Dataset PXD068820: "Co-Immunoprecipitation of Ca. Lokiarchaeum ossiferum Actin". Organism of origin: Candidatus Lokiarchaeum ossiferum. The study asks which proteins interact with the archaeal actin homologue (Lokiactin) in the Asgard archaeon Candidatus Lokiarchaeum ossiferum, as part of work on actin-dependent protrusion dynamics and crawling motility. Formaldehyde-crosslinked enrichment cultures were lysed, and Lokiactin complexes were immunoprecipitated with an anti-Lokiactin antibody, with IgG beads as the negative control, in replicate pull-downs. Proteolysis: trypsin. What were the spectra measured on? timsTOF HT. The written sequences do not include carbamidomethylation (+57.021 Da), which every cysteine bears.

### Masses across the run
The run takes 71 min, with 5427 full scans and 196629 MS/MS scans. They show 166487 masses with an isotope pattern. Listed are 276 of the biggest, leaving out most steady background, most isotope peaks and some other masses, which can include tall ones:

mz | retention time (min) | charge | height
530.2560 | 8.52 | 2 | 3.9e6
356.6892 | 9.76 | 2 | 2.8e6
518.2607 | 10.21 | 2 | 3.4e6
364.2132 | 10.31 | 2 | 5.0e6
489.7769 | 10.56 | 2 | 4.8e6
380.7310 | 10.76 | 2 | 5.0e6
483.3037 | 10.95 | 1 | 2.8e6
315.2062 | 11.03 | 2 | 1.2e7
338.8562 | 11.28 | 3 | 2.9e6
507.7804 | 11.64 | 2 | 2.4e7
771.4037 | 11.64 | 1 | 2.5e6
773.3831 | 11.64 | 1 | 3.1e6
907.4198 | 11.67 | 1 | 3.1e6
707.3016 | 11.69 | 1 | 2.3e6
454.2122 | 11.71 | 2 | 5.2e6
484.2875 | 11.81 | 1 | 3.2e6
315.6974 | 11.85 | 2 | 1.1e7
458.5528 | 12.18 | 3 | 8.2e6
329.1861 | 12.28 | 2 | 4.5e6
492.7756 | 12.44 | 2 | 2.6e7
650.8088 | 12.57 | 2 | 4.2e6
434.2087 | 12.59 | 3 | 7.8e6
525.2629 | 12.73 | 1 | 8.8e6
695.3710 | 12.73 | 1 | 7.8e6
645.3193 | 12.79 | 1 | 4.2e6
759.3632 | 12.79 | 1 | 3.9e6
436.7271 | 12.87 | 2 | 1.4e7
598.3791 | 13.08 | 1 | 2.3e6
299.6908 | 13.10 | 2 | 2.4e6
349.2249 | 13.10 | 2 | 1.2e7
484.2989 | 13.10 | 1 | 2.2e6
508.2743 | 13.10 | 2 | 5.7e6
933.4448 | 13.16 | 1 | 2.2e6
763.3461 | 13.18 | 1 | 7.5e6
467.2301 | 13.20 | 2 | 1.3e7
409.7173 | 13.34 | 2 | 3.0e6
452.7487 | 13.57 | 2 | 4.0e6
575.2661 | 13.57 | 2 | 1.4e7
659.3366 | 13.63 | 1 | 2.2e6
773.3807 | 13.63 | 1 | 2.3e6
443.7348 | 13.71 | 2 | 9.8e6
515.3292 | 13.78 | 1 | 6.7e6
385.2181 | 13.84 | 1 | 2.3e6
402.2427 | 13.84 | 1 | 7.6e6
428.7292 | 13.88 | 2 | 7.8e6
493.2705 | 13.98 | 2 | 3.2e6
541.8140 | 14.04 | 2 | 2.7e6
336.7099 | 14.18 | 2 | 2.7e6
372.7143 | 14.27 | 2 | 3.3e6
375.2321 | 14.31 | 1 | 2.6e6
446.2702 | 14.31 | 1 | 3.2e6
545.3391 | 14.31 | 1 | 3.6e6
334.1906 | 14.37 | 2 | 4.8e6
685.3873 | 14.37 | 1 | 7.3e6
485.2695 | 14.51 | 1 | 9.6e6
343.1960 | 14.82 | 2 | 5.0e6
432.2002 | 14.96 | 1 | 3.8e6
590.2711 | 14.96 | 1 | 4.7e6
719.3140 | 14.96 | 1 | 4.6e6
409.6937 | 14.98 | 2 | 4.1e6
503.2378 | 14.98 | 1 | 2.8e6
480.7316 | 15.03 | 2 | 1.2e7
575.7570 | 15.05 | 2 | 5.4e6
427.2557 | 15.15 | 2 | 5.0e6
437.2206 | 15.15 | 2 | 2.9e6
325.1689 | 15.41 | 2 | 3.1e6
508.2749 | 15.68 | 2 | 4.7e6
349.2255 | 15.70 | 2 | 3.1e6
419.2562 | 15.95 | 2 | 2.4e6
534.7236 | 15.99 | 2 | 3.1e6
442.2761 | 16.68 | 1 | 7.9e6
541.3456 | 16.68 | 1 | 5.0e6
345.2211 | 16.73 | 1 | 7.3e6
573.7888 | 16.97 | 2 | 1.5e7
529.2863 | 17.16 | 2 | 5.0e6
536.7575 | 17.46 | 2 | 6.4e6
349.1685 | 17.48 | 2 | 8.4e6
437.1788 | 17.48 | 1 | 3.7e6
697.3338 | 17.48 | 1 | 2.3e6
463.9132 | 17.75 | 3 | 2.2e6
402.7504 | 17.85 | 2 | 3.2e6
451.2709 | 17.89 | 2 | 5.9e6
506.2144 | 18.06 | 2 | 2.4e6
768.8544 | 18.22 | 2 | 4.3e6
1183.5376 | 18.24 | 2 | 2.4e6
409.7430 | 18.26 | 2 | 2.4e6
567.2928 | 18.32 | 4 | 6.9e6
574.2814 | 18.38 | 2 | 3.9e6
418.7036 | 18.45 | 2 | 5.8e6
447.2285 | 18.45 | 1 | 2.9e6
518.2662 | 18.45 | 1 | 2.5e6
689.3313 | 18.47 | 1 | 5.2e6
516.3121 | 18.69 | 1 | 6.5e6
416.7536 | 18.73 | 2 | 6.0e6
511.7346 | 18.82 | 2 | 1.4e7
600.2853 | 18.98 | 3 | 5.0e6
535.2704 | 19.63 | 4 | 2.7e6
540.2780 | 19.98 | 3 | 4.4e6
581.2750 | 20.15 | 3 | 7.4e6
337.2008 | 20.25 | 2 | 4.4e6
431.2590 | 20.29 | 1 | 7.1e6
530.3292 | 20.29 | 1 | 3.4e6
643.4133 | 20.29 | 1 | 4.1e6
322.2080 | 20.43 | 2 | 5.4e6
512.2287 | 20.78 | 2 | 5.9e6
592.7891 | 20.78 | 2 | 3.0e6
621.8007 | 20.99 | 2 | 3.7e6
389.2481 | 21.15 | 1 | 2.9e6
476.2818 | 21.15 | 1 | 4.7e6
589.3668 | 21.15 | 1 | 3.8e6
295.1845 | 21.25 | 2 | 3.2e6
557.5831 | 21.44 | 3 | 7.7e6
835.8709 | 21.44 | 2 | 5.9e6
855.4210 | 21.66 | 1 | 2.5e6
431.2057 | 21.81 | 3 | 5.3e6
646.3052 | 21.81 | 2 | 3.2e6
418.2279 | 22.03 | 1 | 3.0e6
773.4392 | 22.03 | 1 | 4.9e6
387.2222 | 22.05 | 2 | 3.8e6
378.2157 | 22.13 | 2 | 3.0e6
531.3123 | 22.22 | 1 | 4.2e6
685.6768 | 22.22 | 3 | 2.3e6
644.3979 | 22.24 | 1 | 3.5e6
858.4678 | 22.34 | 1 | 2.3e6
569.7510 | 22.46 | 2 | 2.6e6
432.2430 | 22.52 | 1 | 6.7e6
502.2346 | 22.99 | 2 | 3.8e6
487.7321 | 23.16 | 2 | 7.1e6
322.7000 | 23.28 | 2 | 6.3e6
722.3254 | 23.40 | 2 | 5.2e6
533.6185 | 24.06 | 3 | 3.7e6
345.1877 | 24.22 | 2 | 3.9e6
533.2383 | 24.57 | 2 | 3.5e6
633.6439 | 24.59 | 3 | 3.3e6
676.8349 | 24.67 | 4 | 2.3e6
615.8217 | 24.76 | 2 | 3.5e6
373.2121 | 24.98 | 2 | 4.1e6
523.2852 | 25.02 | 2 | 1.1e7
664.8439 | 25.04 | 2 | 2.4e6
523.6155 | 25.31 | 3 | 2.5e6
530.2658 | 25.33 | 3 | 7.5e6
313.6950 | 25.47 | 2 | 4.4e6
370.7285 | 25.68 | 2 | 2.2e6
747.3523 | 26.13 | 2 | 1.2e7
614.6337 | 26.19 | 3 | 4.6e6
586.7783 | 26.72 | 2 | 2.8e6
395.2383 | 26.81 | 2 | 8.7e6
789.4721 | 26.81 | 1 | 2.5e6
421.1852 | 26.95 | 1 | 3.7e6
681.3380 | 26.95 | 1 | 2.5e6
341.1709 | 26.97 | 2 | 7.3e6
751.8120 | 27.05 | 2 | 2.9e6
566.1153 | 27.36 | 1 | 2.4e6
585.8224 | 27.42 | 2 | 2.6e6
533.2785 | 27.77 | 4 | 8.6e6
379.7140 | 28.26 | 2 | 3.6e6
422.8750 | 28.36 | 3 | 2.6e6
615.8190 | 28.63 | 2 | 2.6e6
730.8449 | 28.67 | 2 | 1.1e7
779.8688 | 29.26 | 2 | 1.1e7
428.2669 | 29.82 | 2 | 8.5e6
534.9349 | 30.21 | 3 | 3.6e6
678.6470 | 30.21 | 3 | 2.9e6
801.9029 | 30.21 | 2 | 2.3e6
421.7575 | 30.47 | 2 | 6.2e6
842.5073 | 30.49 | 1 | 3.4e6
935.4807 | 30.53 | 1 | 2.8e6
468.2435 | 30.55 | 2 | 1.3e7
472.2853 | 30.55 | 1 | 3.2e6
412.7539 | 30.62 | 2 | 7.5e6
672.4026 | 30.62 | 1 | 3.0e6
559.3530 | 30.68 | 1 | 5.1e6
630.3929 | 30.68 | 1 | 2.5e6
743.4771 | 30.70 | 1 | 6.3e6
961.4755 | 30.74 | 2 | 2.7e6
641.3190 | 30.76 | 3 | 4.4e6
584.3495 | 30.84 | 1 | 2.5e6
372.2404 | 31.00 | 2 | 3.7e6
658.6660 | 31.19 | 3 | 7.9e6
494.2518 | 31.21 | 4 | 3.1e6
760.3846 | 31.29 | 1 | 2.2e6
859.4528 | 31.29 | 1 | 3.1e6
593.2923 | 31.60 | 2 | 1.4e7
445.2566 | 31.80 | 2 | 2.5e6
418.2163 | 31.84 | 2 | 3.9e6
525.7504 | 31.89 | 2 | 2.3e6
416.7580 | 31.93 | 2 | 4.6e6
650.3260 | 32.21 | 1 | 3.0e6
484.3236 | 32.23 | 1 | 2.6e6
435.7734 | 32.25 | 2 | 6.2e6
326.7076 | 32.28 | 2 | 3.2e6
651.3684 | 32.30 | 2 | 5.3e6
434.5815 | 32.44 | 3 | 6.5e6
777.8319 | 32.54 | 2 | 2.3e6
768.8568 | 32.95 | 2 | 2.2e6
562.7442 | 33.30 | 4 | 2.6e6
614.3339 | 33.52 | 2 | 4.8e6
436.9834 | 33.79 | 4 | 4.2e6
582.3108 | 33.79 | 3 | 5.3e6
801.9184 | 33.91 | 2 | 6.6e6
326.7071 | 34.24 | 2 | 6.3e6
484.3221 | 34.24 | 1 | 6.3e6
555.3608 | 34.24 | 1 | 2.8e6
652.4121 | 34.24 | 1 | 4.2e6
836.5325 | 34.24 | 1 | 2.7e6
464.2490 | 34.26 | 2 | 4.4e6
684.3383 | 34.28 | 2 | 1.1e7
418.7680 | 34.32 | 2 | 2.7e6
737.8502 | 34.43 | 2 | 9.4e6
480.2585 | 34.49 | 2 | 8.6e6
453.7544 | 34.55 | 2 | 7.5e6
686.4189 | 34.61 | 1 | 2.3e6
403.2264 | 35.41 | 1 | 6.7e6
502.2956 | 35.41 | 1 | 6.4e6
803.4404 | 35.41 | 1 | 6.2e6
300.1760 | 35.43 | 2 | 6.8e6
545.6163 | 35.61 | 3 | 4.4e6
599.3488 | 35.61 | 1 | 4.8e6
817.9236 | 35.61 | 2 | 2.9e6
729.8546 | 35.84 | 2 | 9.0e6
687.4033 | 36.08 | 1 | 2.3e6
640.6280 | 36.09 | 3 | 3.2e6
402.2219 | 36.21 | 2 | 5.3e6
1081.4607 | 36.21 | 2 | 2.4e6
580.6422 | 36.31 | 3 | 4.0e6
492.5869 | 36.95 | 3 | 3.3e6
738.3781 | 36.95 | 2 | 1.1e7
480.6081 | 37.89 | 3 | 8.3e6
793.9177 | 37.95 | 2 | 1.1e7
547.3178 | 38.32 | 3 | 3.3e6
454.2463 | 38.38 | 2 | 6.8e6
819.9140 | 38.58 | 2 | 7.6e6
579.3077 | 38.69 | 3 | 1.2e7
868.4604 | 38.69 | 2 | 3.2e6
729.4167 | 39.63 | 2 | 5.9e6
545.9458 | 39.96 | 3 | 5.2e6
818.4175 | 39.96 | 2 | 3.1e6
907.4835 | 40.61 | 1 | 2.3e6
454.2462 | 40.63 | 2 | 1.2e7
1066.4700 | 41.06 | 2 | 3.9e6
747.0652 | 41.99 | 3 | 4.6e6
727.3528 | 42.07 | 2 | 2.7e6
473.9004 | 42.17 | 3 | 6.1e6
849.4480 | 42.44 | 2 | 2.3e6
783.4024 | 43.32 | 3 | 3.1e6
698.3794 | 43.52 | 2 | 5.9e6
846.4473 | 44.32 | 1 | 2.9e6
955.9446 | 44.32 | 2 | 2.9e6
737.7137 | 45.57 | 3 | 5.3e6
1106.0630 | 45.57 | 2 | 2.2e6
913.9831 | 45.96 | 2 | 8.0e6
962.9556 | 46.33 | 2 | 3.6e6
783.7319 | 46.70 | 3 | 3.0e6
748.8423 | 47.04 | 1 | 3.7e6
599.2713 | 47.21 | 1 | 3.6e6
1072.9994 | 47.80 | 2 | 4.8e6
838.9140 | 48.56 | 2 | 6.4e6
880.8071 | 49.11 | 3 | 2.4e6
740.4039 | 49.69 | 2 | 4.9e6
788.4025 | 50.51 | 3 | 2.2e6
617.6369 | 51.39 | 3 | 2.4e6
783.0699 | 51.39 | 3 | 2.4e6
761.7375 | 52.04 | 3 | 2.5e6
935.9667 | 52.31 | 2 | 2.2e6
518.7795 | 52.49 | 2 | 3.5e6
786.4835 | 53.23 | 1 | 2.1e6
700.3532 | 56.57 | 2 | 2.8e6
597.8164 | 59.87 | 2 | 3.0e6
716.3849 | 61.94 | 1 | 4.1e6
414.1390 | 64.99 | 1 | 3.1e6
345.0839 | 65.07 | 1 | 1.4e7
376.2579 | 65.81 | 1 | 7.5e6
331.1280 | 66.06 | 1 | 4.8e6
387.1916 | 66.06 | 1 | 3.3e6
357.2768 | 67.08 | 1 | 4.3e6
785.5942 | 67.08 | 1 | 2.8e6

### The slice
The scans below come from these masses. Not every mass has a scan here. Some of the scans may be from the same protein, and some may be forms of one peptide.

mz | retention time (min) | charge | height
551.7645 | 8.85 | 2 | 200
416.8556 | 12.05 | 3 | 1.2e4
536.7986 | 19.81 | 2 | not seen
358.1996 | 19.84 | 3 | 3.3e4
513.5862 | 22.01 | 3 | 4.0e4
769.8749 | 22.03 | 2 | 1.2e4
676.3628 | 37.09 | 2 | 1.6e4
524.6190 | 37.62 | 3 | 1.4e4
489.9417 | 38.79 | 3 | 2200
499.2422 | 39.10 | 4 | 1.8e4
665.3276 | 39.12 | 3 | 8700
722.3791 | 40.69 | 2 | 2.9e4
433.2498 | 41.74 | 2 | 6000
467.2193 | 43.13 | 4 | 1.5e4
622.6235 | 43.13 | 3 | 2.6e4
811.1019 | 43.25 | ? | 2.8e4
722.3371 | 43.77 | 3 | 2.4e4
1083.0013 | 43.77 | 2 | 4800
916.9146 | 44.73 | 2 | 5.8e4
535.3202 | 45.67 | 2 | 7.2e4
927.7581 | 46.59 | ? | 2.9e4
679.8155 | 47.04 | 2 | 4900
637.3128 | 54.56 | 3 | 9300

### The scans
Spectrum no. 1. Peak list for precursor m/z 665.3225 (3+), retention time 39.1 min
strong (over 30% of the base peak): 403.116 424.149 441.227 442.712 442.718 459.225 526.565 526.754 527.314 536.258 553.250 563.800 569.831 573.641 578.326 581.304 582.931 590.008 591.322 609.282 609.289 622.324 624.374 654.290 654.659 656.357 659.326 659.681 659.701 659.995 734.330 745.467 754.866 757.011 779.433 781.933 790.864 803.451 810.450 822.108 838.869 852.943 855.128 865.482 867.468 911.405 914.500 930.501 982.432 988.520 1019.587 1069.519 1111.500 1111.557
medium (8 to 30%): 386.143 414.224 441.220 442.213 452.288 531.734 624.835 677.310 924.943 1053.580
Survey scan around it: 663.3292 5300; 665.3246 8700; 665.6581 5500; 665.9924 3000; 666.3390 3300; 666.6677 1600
Candidates, best first: {"KGVEIPWGEDFGTHHER": "90%"}
Source protein: Asparagine--tRNA ligase (NEF87_004514, A0ABY6I088)
Marked peaks:
441.220: y3
442.213: y7^2
734.330: y12^2
790.864: y13^2
527.314: b5
624.374: b6
810.450: b7
867.468: b8
1111.557: b10
659.326: p-H2O^3
442.718: y7^2+i

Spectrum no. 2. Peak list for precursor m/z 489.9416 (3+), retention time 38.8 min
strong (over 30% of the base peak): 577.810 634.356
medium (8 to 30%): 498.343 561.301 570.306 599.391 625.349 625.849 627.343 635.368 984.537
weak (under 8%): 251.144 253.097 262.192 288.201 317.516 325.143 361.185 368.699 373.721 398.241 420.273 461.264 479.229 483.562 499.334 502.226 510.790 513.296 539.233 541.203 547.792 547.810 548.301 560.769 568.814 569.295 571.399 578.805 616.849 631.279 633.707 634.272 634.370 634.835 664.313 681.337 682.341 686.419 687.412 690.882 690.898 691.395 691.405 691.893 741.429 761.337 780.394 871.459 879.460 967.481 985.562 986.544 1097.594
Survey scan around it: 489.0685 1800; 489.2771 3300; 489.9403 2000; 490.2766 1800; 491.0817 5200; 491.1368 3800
Candidates, best first: {"SLIEREIETLHK": "90%"}
Source protein: MobA-like NTP transferase domain-containing protein (NEF87_004220, A0ABY6HWM5)
Marked peaks:
627.343: y5
513.296: y8^2
577.810: y9^2
634.356: y10^2
690.898: y11^2
568.814: y9-H2O^2
569.295: y9-NH3^2
625.349: y10-H2O^2
625.849: y10-NH3^2
691.395: y11^2+i
691.405: y11^2+i
691.893: y11^2+2i

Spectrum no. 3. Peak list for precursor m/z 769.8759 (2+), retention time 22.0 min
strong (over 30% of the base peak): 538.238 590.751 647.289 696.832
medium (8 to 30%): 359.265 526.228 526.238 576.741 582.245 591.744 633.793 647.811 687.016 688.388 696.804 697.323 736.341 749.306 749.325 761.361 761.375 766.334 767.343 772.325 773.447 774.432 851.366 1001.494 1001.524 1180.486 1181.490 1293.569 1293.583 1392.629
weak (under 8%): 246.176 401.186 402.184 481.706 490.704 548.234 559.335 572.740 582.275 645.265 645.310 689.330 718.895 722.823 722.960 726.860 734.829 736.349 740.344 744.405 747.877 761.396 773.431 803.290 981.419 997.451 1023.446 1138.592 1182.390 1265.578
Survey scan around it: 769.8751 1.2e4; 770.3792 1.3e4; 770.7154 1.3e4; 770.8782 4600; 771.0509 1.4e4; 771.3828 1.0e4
Candidates, best first: {"RDEHPTDEAELVK": "99%"}
Source protein: MobA-like NTP transferase domain-containing protein (NEF87_004220, A0ABY6HWM5)
Marked peaks:
359.265: y3
559.335: y5
688.388: y6
1001.524: y9
1138.592: y10
538.238: b4
736.341: b6
851.366: b7
490.704: b8^2
526.228: b9^2
1180.486: b10
590.751: b10^2
1293.569: b11
647.289: b11^2
1392.629: b12
696.832: b12^2
481.706: b8-H2O^2
582.245: b10-NH3^2
1265.578: a11
761.361: p-NH3^2
1181.490: b10+i

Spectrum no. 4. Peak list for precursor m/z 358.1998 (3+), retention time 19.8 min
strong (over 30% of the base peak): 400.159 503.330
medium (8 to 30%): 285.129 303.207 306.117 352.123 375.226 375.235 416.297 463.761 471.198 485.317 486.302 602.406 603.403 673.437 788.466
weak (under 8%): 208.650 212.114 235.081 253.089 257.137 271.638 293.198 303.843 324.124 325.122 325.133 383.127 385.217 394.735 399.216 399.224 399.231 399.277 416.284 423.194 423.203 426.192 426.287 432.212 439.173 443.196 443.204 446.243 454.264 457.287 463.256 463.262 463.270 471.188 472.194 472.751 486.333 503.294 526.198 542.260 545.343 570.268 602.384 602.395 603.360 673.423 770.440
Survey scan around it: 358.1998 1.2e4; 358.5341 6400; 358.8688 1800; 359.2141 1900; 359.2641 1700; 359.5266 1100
Candidates, best first: {"FHDAVSIRK": "99%"}
Source protein: MobA-like NTP transferase domain-containing protein (NEF87_004220, A0ABY6HWM5)
Marked peaks:
416.297: y3
208.650: y3^2
503.330: y4
602.395: y5
673.437: y6
788.466: y7
394.735: y7^2
463.262: y8^2
285.129: b2
400.159: b3
471.198: b4
570.268: b5
399.277: y3-NH3
485.317: y4-H2O
486.302: y4-NH3
770.440: y7-H2O
454.264: y8-H2O^2
257.137: a2
443.204: a4

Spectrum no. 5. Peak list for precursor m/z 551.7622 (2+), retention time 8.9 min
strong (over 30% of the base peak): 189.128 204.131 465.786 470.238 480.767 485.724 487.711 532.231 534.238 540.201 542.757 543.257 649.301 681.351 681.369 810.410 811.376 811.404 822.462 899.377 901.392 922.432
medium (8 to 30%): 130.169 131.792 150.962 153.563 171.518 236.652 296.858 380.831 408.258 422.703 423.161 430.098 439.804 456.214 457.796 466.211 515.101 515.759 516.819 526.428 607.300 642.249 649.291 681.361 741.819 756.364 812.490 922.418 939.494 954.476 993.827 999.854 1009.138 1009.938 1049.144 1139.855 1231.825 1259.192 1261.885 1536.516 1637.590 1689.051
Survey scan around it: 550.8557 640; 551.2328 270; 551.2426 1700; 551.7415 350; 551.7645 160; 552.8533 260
Candidates, best first: {"YEEKPHDGK": "95%"}
Source protein: Ribonuclease Z (rnz, A0ABY6HND0)
Marked peaks:
204.131: y2
456.214: y4
681.369: y6
810.410: y7
470.238: y8^2
899.377: b7
922.432: y8-NH3
532.231: b4-H2O
542.757: p-H2O^2
543.257: p-NH3^2

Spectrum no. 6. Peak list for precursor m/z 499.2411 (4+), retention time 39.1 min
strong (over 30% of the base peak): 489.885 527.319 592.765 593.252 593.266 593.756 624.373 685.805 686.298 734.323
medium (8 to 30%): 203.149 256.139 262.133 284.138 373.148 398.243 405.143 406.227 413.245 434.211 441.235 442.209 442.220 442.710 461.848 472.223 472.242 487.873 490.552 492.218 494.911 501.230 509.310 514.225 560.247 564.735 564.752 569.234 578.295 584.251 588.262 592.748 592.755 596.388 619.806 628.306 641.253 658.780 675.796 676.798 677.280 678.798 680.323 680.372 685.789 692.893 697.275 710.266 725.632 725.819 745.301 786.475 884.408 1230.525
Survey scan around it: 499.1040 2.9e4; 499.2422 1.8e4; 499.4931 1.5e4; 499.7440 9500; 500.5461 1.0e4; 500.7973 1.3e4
The same neutral mass as scan 1, at another charge and at about the same time. Shared peaks include that scan's b5, b6, y7^2 and y12^2.
Candidates, best first: {"KGVEIPWGEDFGTHHER": "90%"}
Source protein: Asparagine--tRNA ligase (NEF87_004514, A0ABY6I088)
Marked peaks:
442.209: y7^2
592.755: y10^2
685.805: y11^2
734.323: y12^2
489.885: y12^3
527.319: b5
624.373: b6
584.251: y10-NH3^2
676.798: y11-H2O^2
677.280: y11-NH3^2
725.819: y12-NH3^2
509.310: b5-H2O
373.148: int WGE

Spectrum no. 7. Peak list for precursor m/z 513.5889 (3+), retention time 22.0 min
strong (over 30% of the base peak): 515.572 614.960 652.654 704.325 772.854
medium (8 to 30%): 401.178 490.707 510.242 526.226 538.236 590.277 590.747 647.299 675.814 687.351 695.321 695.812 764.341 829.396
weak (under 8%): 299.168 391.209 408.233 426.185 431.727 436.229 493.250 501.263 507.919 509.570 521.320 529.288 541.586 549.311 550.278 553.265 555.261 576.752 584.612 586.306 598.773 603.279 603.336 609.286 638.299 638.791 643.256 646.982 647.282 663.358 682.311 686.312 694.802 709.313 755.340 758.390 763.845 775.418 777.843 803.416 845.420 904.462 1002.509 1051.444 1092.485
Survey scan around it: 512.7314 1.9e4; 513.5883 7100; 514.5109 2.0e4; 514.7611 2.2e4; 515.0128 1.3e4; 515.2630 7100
The same neutral mass as scan 3, at another charge and at about the same time. The peaks in common include that scan's b4, b8^2, b9^2, b10^2 and b11^2.
Candidates, best first: {"RDEHPTDEAELVK": "99%"}
Source protein: MobA-like NTP transferase domain-containing protein (NEF87_004220, A0ABY6HWM5)
Marked peaks:
803.416: y7
904.462: y8
501.263: y9^2
401.178: b3
538.236: b4
426.185: b7^2
490.707: b8^2
1051.444: b9
526.226: b9^2
590.747: b10^2
647.282: b11^2
510.242: a4

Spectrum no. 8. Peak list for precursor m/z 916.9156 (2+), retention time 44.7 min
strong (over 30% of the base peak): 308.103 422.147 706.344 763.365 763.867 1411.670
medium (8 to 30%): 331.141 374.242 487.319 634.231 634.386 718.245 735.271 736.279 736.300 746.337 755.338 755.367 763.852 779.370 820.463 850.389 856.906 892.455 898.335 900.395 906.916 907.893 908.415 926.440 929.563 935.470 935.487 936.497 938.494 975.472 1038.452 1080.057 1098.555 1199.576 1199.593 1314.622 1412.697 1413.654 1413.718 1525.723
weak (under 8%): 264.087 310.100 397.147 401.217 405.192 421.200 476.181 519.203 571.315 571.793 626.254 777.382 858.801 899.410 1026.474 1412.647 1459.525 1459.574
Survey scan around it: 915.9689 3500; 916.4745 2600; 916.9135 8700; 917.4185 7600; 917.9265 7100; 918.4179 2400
Candidates, best first: {"FCNPDTYDGEFIGVAK": "99%"}
Source protein: MobA-like NTP transferase domain-containing protein (NEF87_004220, A0ABY6HWM5)
Marked peaks:
374.242: y4
487.319: y5
634.386: y6
820.463: y8
935.487: y9
1098.555: y10
1199.593: y11
1314.622: y12
1411.670: y13
706.344: y13^2
1525.723: y14
763.365: y14^2
308.103: b2
422.147: b3
519.203: b4
634.231: b5
735.271: b6
898.335: b7
1459.574: b12
718.245: b6-NH3
907.893: p-H2O^2
908.415: p-NH3^2
763.867: y14^2+i

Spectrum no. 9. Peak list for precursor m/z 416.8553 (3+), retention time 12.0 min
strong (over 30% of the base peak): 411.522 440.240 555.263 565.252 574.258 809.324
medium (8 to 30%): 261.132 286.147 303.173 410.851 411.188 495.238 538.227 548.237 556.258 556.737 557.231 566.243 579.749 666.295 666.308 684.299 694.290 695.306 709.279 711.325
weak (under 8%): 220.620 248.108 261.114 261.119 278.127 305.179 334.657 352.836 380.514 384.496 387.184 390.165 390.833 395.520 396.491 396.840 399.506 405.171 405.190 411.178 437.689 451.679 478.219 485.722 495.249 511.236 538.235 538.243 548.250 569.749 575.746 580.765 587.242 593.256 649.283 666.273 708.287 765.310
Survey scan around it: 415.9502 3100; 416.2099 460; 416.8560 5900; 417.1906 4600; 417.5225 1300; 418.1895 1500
Candidates, best first: {"TCRFEDHQR": "99%"}
Source protein: MobA-like NTP transferase domain-containing protein (NEF87_004220, A0ABY6HWM5)
Marked peaks:
303.173: y2
440.240: y3
220.620: y3^2
555.263: y4
684.299: y5
574.258: y8^2
565.252: b4
694.290: b5
809.324: b6
405.171: b6^2
286.147: y2-NH3
538.235: y4-NH3
666.295: y5-H2O
485.722: y7-NH3^2
548.237: b4-NH3
410.851: p-H2O^3
411.178: p-NH3^3
411.188: p-H2O^3+i

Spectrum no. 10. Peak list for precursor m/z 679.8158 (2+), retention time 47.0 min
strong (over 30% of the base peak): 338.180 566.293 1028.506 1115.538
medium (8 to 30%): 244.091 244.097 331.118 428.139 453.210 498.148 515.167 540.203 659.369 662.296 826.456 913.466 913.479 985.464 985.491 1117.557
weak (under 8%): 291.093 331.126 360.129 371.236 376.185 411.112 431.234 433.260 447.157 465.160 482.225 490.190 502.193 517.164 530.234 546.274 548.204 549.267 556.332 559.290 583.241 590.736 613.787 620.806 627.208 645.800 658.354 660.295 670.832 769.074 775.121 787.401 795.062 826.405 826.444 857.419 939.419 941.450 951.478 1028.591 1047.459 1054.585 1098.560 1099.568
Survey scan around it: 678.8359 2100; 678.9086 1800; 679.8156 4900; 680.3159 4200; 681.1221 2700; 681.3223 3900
Candidates, best first: {"DQSDSFLLDYR": "99%"}
Source protein: Asparagine--tRNA ligase (NEF87_004514, A0ABY6I088)
Marked peaks:
338.180: y2
453.210: y3
566.293: y4
826.444: y6
913.479: y7
1028.506: y8
1115.538: y9
244.091: b2
331.126: b3
549.267: y4-NH3
613.787: y10-NH3^2
428.139: b4-H2O

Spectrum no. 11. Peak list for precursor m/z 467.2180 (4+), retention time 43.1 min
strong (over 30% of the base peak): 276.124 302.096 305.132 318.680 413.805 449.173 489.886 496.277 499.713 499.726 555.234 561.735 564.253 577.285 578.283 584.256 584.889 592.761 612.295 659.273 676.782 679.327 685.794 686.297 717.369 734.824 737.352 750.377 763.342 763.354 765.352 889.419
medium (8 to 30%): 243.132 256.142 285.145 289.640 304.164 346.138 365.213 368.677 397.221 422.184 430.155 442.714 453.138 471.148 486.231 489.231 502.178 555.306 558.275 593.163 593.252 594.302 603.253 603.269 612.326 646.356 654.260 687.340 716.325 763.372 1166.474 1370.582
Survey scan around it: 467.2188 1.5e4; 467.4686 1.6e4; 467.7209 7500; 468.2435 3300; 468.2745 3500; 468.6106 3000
Compared with scan 6, the neutral mass is about 128.09 Da lighter. The peaks in common include that scan's y10^2, y11^2 and y12^3. Shifted by that mass: that scan's b6 to 496.277 (b5 here).
Candidates, best first: {"GVEIPWGEDFGTHHER": "99%"}
Source protein: Asparagine--tRNA ligase (NEF87_004514, A0ABY6I088)
Marked peaks:
304.164: y2
578.283: y4
289.640: y4^2
679.327: y5
368.677: y6^2
499.726: y8^2
564.253: y9^2
592.761: y10^2
1370.582: y11
685.794: y11^2
489.886: y12^3
496.277: b5
555.234: y9-H2O^2
1166.474: y10-H2O
676.782: y11-H2O^2
302.096: int GED
397.221: int IPW

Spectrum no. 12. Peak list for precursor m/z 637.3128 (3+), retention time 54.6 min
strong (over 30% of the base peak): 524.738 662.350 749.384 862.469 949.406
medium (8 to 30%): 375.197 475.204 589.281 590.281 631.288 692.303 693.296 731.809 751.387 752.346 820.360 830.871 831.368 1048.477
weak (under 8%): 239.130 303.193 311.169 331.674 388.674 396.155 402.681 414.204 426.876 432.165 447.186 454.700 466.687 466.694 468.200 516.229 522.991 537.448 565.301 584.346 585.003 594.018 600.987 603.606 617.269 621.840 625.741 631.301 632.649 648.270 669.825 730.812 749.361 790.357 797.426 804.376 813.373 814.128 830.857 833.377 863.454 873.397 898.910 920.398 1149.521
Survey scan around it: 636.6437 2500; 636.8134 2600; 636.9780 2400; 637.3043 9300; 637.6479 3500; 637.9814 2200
Candidates, best first: {"DYHYIQEVLSPDFVGK": "99%"}
Source protein: Asparagine--tRNA ligase (NEF87_004514, A0ABY6I088)
Marked peaks:
565.301: y5
662.350: y6
331.674: y6^2
749.384: y7
375.197: y7^2
862.469: y8
692.303: b5
820.360: b6
949.406: b7
475.204: b7^2
1048.477: b8
524.738: b8^2
804.376: b13^2
466.694: b7-NH3^2
516.229: b8-NH3^2
873.397: b15-H2O^2
631.301: p-H2O^3
447.186: int SPDF

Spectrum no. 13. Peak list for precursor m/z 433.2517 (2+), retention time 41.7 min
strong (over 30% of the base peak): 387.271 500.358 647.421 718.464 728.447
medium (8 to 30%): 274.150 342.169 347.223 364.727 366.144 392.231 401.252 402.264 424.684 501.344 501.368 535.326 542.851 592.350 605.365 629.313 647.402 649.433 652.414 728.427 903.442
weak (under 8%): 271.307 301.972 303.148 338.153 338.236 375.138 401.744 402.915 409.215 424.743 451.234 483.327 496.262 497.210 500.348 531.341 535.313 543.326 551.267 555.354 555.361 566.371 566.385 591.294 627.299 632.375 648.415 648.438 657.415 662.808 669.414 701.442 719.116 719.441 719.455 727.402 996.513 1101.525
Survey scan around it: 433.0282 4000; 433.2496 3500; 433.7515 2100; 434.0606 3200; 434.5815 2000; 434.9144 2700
Candidates, best first: {"M(+15.99)AFIVLR": "95%"}
Source protein: Asparagine--tRNA ligase (NEF87_004514, A0ABY6I088)
Marked peaks:
387.271: y3
500.358: y4
647.421: y5
718.464: y6
366.144: b3
483.327: y4-NH3
701.442: y6-NH3
338.153: a3
401.252: p-CH4SO^2
424.743: p-NH3^2

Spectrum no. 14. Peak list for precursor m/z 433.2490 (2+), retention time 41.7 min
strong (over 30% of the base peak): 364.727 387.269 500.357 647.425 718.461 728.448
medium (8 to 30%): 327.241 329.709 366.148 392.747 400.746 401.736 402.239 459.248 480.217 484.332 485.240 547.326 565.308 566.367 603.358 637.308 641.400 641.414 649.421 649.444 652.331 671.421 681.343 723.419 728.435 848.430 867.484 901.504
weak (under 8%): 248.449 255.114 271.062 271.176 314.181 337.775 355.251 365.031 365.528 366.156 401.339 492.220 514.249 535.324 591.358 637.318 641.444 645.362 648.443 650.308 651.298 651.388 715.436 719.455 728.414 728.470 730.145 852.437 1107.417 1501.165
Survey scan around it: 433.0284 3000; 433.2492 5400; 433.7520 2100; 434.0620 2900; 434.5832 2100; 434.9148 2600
Same precursor as scan 13 and at about the same time. Shared peaks include scan 13's b3, y3, y4, y5 and y6.
Candidates, best first: {"M(+15.99)AFIVLR": "95%"}
Source protein: Asparagine--tRNA ligase (NEF87_004514, A0ABY6I088)
Marked peaks:
387.269: y3
500.357: y4
647.425: y5
718.461: y6
366.148: b3
271.176: y2-NH3

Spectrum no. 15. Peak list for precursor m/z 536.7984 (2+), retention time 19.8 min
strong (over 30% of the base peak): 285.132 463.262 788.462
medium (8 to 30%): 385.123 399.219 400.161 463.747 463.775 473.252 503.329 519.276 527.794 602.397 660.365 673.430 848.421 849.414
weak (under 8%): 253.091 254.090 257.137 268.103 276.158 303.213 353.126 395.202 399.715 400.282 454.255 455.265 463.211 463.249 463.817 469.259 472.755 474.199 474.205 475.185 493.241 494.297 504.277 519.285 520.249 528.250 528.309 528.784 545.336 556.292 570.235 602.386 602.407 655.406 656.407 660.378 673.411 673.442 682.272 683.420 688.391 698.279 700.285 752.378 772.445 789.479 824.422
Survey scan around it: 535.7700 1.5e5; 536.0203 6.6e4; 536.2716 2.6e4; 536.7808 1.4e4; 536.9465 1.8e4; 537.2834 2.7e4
Same neutral mass as scan 4, at another charge and at about the same time. Recurring here: scan 4's b2, b3, y4, y5, y6, y7 and y8^2.
Candidates, best first: {"FHDAVSIRK": "99%"}
Source protein: MobA-like NTP transferase domain-containing protein (NEF87_004220, A0ABY6HWM5)
Marked peaks:
303.213: y2
503.329: y4
602.397: y5
673.430: y6
788.462: y7
463.262: y8^2
285.132: b2
400.161: b3
463.747: b8^2
656.407: y6-NH3
454.255: y8-H2O^2
752.378: b7-H2O
257.137: a2
527.794: p-H2O^2
253.091: int HD

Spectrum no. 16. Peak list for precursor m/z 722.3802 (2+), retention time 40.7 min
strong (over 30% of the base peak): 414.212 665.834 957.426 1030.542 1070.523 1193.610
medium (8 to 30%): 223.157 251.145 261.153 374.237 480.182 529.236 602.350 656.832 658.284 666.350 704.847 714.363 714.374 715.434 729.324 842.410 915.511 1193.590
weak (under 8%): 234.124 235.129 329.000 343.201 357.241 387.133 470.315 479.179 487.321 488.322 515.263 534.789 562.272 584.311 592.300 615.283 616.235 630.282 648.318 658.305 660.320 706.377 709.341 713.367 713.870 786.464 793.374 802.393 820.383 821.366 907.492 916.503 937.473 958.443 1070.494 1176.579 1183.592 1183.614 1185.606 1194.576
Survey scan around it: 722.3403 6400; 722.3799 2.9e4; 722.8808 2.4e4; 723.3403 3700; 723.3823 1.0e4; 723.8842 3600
Candidates, best first: {"IHYDEAIDIINK": "99%"}
Source protein: Asparagine--tRNA ligase (NEF87_004514, A0ABY6I088)
Marked peaks:
261.153: y2
374.237: y3
487.321: y4
602.350: y5
715.434: y6
786.464: y7
915.511: y8
1030.542: y9
1193.610: y10
665.834: y11^2
414.212: b3
529.236: b4
658.284: b5
729.324: b6
842.410: b7
957.426: b8
1070.523: b9
1183.592: b10
592.300: b10^2
1176.579: y10-NH3
656.832: y11-H2O^2
223.157: a2
630.282: a5
713.367: p-H2O^2
713.870: p-NH3^2
479.179: int YDEA
714.374: p-NH3^2+i

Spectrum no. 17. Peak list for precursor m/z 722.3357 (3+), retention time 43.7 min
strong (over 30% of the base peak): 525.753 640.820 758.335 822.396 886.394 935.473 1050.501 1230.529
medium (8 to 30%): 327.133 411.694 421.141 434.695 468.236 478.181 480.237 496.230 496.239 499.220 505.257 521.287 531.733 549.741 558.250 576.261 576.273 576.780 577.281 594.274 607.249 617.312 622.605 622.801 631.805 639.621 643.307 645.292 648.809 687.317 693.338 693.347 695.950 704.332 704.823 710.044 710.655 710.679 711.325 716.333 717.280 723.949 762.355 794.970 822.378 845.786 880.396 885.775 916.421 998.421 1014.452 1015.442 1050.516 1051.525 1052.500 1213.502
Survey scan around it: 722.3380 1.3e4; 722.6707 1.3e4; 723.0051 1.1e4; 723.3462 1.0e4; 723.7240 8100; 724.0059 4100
Candidates, best first: {"VNHGWVEIDTQQDFDYAK": "99%"}
Source protein: MobA-like NTP transferase domain-containing protein (NEF87_004220, A0ABY6HWM5)
Marked peaks:
496.239: y4
643.307: y5
758.335: y6
886.394: y7
1014.452: y8
558.250: y9^2
1230.529: y10
594.274: b5
693.347: b6
822.396: b7
411.694: b7^2
935.473: b8
468.236: b8^2
1050.501: b9
525.753: b9^2
576.273: b10^2
704.332: b12^2
434.695: y7-H2O^2
499.220: y8-NH3^2
549.741: y9-NH3^2
1213.502: y10-NH3
607.249: y10-NH3^2
716.333: p-H2O^3
480.237: int HGWV

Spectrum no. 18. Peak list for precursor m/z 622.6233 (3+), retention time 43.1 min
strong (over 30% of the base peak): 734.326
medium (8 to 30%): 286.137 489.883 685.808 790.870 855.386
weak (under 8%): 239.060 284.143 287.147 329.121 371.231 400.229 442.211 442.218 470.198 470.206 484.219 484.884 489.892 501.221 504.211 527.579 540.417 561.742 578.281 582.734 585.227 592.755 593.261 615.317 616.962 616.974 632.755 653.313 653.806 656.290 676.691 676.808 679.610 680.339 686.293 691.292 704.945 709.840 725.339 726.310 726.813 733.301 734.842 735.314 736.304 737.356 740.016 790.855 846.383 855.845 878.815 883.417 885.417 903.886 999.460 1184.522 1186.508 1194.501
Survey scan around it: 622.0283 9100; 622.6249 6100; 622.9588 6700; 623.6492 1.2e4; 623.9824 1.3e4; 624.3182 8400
The same neutral mass as scan 11, at another charge and at about the same time. The peaks in common include scan 11's y4, y10^2 and y11^2.
Candidates, best first: {"GVEIPWGEDFGTHHER": "99%"}
Source protein: Asparagine--tRNA ligase (NEF87_004514, A0ABY6I088)
Marked peaks:
578.281: y4
883.417: y7
442.211: y7^2
1184.522: y10
592.755: y10^2
685.808: y11^2
734.326: y12^2
790.870: y13^2
527.579: y13^3
855.386: y14^2
286.137: b3
846.383: b15^2
284.143: int PW
470.206: int PWGE

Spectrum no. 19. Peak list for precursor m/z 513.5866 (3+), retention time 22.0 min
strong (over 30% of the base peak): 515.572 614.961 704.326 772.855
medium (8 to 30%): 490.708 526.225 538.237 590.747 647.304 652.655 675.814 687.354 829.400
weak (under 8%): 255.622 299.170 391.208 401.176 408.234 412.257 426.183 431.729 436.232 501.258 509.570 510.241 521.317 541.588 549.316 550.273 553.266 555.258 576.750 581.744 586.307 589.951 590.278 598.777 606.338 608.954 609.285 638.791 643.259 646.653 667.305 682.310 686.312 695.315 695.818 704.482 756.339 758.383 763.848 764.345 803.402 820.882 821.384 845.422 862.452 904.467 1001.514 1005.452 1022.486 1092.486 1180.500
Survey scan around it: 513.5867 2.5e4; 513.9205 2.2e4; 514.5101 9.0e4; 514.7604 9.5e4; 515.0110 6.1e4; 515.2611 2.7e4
Same neutral mass as scan 3, at another charge and at about the same time. Recurring here: scan 3's b4, b8^2, b9^2, b10, b10^2 and y9.
Candidates, best first: {"RDEHPTDEAELVK": "90%"}
Source protein: MobA-like NTP transferase domain-containing protein (NEF87_004220, A0ABY6HWM5)
Marked peaks:
803.402: y7
904.467: y8
1001.514: y9
501.258: y9^2
401.176: b3
538.237: b4
426.183: b7^2
490.708: b8^2
526.225: b9^2
1180.500: b10
590.747: b10^2
581.744: b10-H2O^2
510.241: a4

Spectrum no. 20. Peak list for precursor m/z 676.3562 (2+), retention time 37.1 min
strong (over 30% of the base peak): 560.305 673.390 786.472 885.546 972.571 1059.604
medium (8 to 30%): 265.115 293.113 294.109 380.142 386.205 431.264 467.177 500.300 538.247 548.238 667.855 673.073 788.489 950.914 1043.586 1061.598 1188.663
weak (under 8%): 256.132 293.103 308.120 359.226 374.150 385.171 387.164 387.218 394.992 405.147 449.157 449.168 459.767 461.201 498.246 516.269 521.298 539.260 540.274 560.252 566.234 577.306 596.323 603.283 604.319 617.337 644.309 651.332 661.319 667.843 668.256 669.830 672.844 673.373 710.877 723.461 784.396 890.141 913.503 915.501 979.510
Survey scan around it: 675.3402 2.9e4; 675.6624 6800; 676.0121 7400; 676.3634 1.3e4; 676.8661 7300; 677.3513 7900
Candidates, best first: {"YESSVIIEGNIK": "99%"}
Source protein: Asparagine--tRNA ligase (NEF87_004514, A0ABY6I088)
Marked peaks:
431.264: y4
560.305: y5
673.390: y6
786.472: y7
885.546: y8
972.571: y9
1059.604: y10
1188.663: y11
293.113: b2
380.142: b3
467.177: b4
521.298: y10-H2O^2
449.168: b4-H2O
548.238: b5-H2O
661.319: b6-H2O
265.115: a2
667.843: p-NH3^2

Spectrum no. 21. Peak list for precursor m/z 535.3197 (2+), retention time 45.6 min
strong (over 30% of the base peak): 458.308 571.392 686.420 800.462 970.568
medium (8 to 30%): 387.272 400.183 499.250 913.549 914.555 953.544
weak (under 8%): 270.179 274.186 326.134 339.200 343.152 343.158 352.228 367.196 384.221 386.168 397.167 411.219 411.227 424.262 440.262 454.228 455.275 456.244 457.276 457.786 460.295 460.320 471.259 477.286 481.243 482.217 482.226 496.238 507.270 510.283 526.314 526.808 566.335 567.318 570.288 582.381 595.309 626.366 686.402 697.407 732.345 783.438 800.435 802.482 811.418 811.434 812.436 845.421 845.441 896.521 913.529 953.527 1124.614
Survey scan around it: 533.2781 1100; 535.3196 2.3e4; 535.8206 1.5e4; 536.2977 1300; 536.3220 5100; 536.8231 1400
Candidates, best first: {"VGLNDIAIVR": "99%"}
Source protein: MobA-like NTP transferase domain-containing protein (NEF87_004220, A0ABY6HWM5)
Marked peaks:
274.186: y2
387.272: y3
458.308: y4
571.392: y5
686.420: y6
800.462: y7
913.549: y8
457.276: y8^2
970.568: y9
270.179: b3
384.221: b4
499.250: b5
783.438: y7-NH3
896.521: y8-NH3
953.544: y9-NH3
367.196: b4-NH3
481.243: b5-H2O
482.226: b5-NH3
595.309: b6-NH3
471.259: a5
526.314: p-H2O^2
526.808: p-NH3^2
400.183: int GLND
456.244: int LNDI

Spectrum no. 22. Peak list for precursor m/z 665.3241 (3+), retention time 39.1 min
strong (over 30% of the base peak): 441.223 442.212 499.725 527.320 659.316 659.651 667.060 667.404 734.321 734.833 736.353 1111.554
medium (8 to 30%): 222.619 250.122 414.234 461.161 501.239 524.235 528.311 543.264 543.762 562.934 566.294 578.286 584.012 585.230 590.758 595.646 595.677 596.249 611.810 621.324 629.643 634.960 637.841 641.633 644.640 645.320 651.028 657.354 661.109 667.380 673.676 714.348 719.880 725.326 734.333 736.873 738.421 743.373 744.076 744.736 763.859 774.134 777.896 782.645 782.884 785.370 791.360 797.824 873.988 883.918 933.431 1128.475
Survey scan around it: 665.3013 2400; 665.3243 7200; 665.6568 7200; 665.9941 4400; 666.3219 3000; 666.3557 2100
Same precursor as scan 1 and at about the same time. Shared peaks include scan 1's b5, b10, y3, y7^2 and y12^2.
Candidates, best first: {"KGVEIPWGEDFGTHHER": "99%"}
Source protein: Asparagine--tRNA ligase (NEF87_004514, A0ABY6I088)
Marked peaks:
441.223: y3
578.286: y4
736.353: y6
442.212: y7^2
499.725: y8^2
734.321: y12^2
933.431: y16^2
414.234: b4
527.320: b5
1111.554: b10
725.326: y12-H2O^2
659.316: p-H2O^3
659.651: p-NH3^3
585.230: int PWGED

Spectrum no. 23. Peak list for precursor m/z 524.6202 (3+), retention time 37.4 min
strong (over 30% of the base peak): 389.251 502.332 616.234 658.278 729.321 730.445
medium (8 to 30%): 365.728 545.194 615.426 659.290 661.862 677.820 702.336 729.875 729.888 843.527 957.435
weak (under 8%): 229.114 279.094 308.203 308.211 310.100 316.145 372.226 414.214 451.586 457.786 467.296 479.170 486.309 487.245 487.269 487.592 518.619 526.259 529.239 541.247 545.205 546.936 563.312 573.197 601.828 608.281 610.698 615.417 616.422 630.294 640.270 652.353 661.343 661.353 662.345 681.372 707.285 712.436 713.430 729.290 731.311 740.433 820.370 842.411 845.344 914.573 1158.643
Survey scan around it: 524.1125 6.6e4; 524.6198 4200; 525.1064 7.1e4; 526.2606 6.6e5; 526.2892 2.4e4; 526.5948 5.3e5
Relative to scan 16, the neutral mass is about 128.09 Da heavier. Recurring here: scan 16's b3, b4, b5, b6, b7 and b8. Moved by the same mass: that scan's y2 to 389.251 (y3 here), y3 to 502.332 (y4 here), y4 to 615.417 (y5 here), y5 to 730.445 (y6 here), y6 to 843.527 (y7 here).
Candidates, best first: {"IHYDEAIDIINKK": "99%"}
Source protein: Asparagine--tRNA ligase (NEF87_004514, A0ABY6I088)
Marked peaks:
389.251: y3
502.332: y4
615.417: y5
308.211: y5^2
730.445: y6
365.728: y6^2
843.527: y7
914.573: y8
457.786: y8^2
1158.643: y10
661.353: y11^2
729.888: y12^2
414.214: b3
529.239: b4
658.278: b5
729.321: b6
842.411: b7
957.435: b8
372.226: y3-NH3
712.436: y6-H2O
713.430: y6-NH3
652.353: y11-H2O^2
640.270: b5-H2O
518.619: p-H2O^3

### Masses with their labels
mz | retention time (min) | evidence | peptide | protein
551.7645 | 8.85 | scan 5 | YEEKPHDGK | rnz
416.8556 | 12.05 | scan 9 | TCRFEDHQR | MobA-like NTP transferase domain-containing protein (A0ABY6HWM5)
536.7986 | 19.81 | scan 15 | FHDAVSIRK | MobA-like NTP transferase domain-containing protein (A0ABY6HWM5)
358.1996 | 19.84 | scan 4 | FHDAVSIRK | MobA-like NTP transferase domain-containing protein (A0ABY6HWM5)
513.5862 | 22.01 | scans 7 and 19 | RDEHPTDEAELVK | MobA-like NTP transferase domain-containing protein (A0ABY6HWM5)
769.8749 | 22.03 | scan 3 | RDEHPTDEAELVK | MobA-like NTP transferase domain-containing protein (A0ABY6HWM5)
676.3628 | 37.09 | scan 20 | YESSVIIEGNIK | Asparagine--tRNA ligase (A0ABY6I088)
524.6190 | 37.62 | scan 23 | IHYDEAIDIINKK | Asparagine--tRNA ligase (A0ABY6I088)
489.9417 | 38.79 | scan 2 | SLIEREIETLHK | MobA-like NTP transferase domain-containing protein (A0ABY6HWM5)
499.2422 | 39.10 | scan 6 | KGVEIPWGEDFGTHHER | Asparagine--tRNA ligase (A0ABY6I088)
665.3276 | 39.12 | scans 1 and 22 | KGVEIPWGEDFGTHHER | Asparagine--tRNA ligase (A0ABY6I088)
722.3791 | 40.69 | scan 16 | IHYDEAIDIINK | Asparagine--tRNA ligase (A0ABY6I088)
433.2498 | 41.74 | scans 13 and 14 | M(+15.99)AFIVLR | Asparagine--tRNA ligase (A0ABY6I088)
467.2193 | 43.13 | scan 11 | GVEIPWGEDFGTHHER | Asparagine--tRNA ligase (A0ABY6I088)
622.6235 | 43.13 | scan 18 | GVEIPWGEDFGTHHER | Asparagine--tRNA ligase (A0ABY6I088)
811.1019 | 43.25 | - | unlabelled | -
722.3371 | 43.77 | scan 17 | VNHGWVEIDTQQDFDYAK | MobA-like NTP transferase domain-containing protein (A0ABY6HWM5)
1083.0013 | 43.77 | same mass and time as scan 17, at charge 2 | VNHGWVEIDTQQDFDYAK | MobA-like NTP transferase domain-containing protein (A0ABY6HWM5)
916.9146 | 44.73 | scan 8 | FCNPDTYDGEFIGVAK | MobA-like NTP transferase domain-containing protein (A0ABY6HWM5)
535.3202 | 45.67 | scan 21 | VGLNDIAIVR | MobA-like NTP transferase domain-containing protein (A0ABY6HWM5)
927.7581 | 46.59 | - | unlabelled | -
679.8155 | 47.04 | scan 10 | DQSDSFLLDYR | Asparagine--tRNA ligase (A0ABY6I088)
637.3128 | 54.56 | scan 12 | DYHYIQEVLSPDFVGK | Asparagine--tRNA ligase (A0ABY6I088)

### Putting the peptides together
- Scans 1, 6, 10, 11, 12, 13, 14, 16, 18, 20, 22 and 23: 8 peptides of Asparagine--tRNA ligase (NEF87_004514, A0ABY6I088). These scans cover residues 6-21, 38-44, 72-83, 113-123 and 283-311 of its 433 residues.
- Scans 2, 3, 4, 7, 8, 9, 15, 17, 19 and 21: 7 peptides of MobA-like NTP transferase domain-containing protein (NEF87_004220, A0ABY6HWM5). These scans cover residues 99-120, 199-211, 223-238, 259-276 and 298-315 of its 323 residues.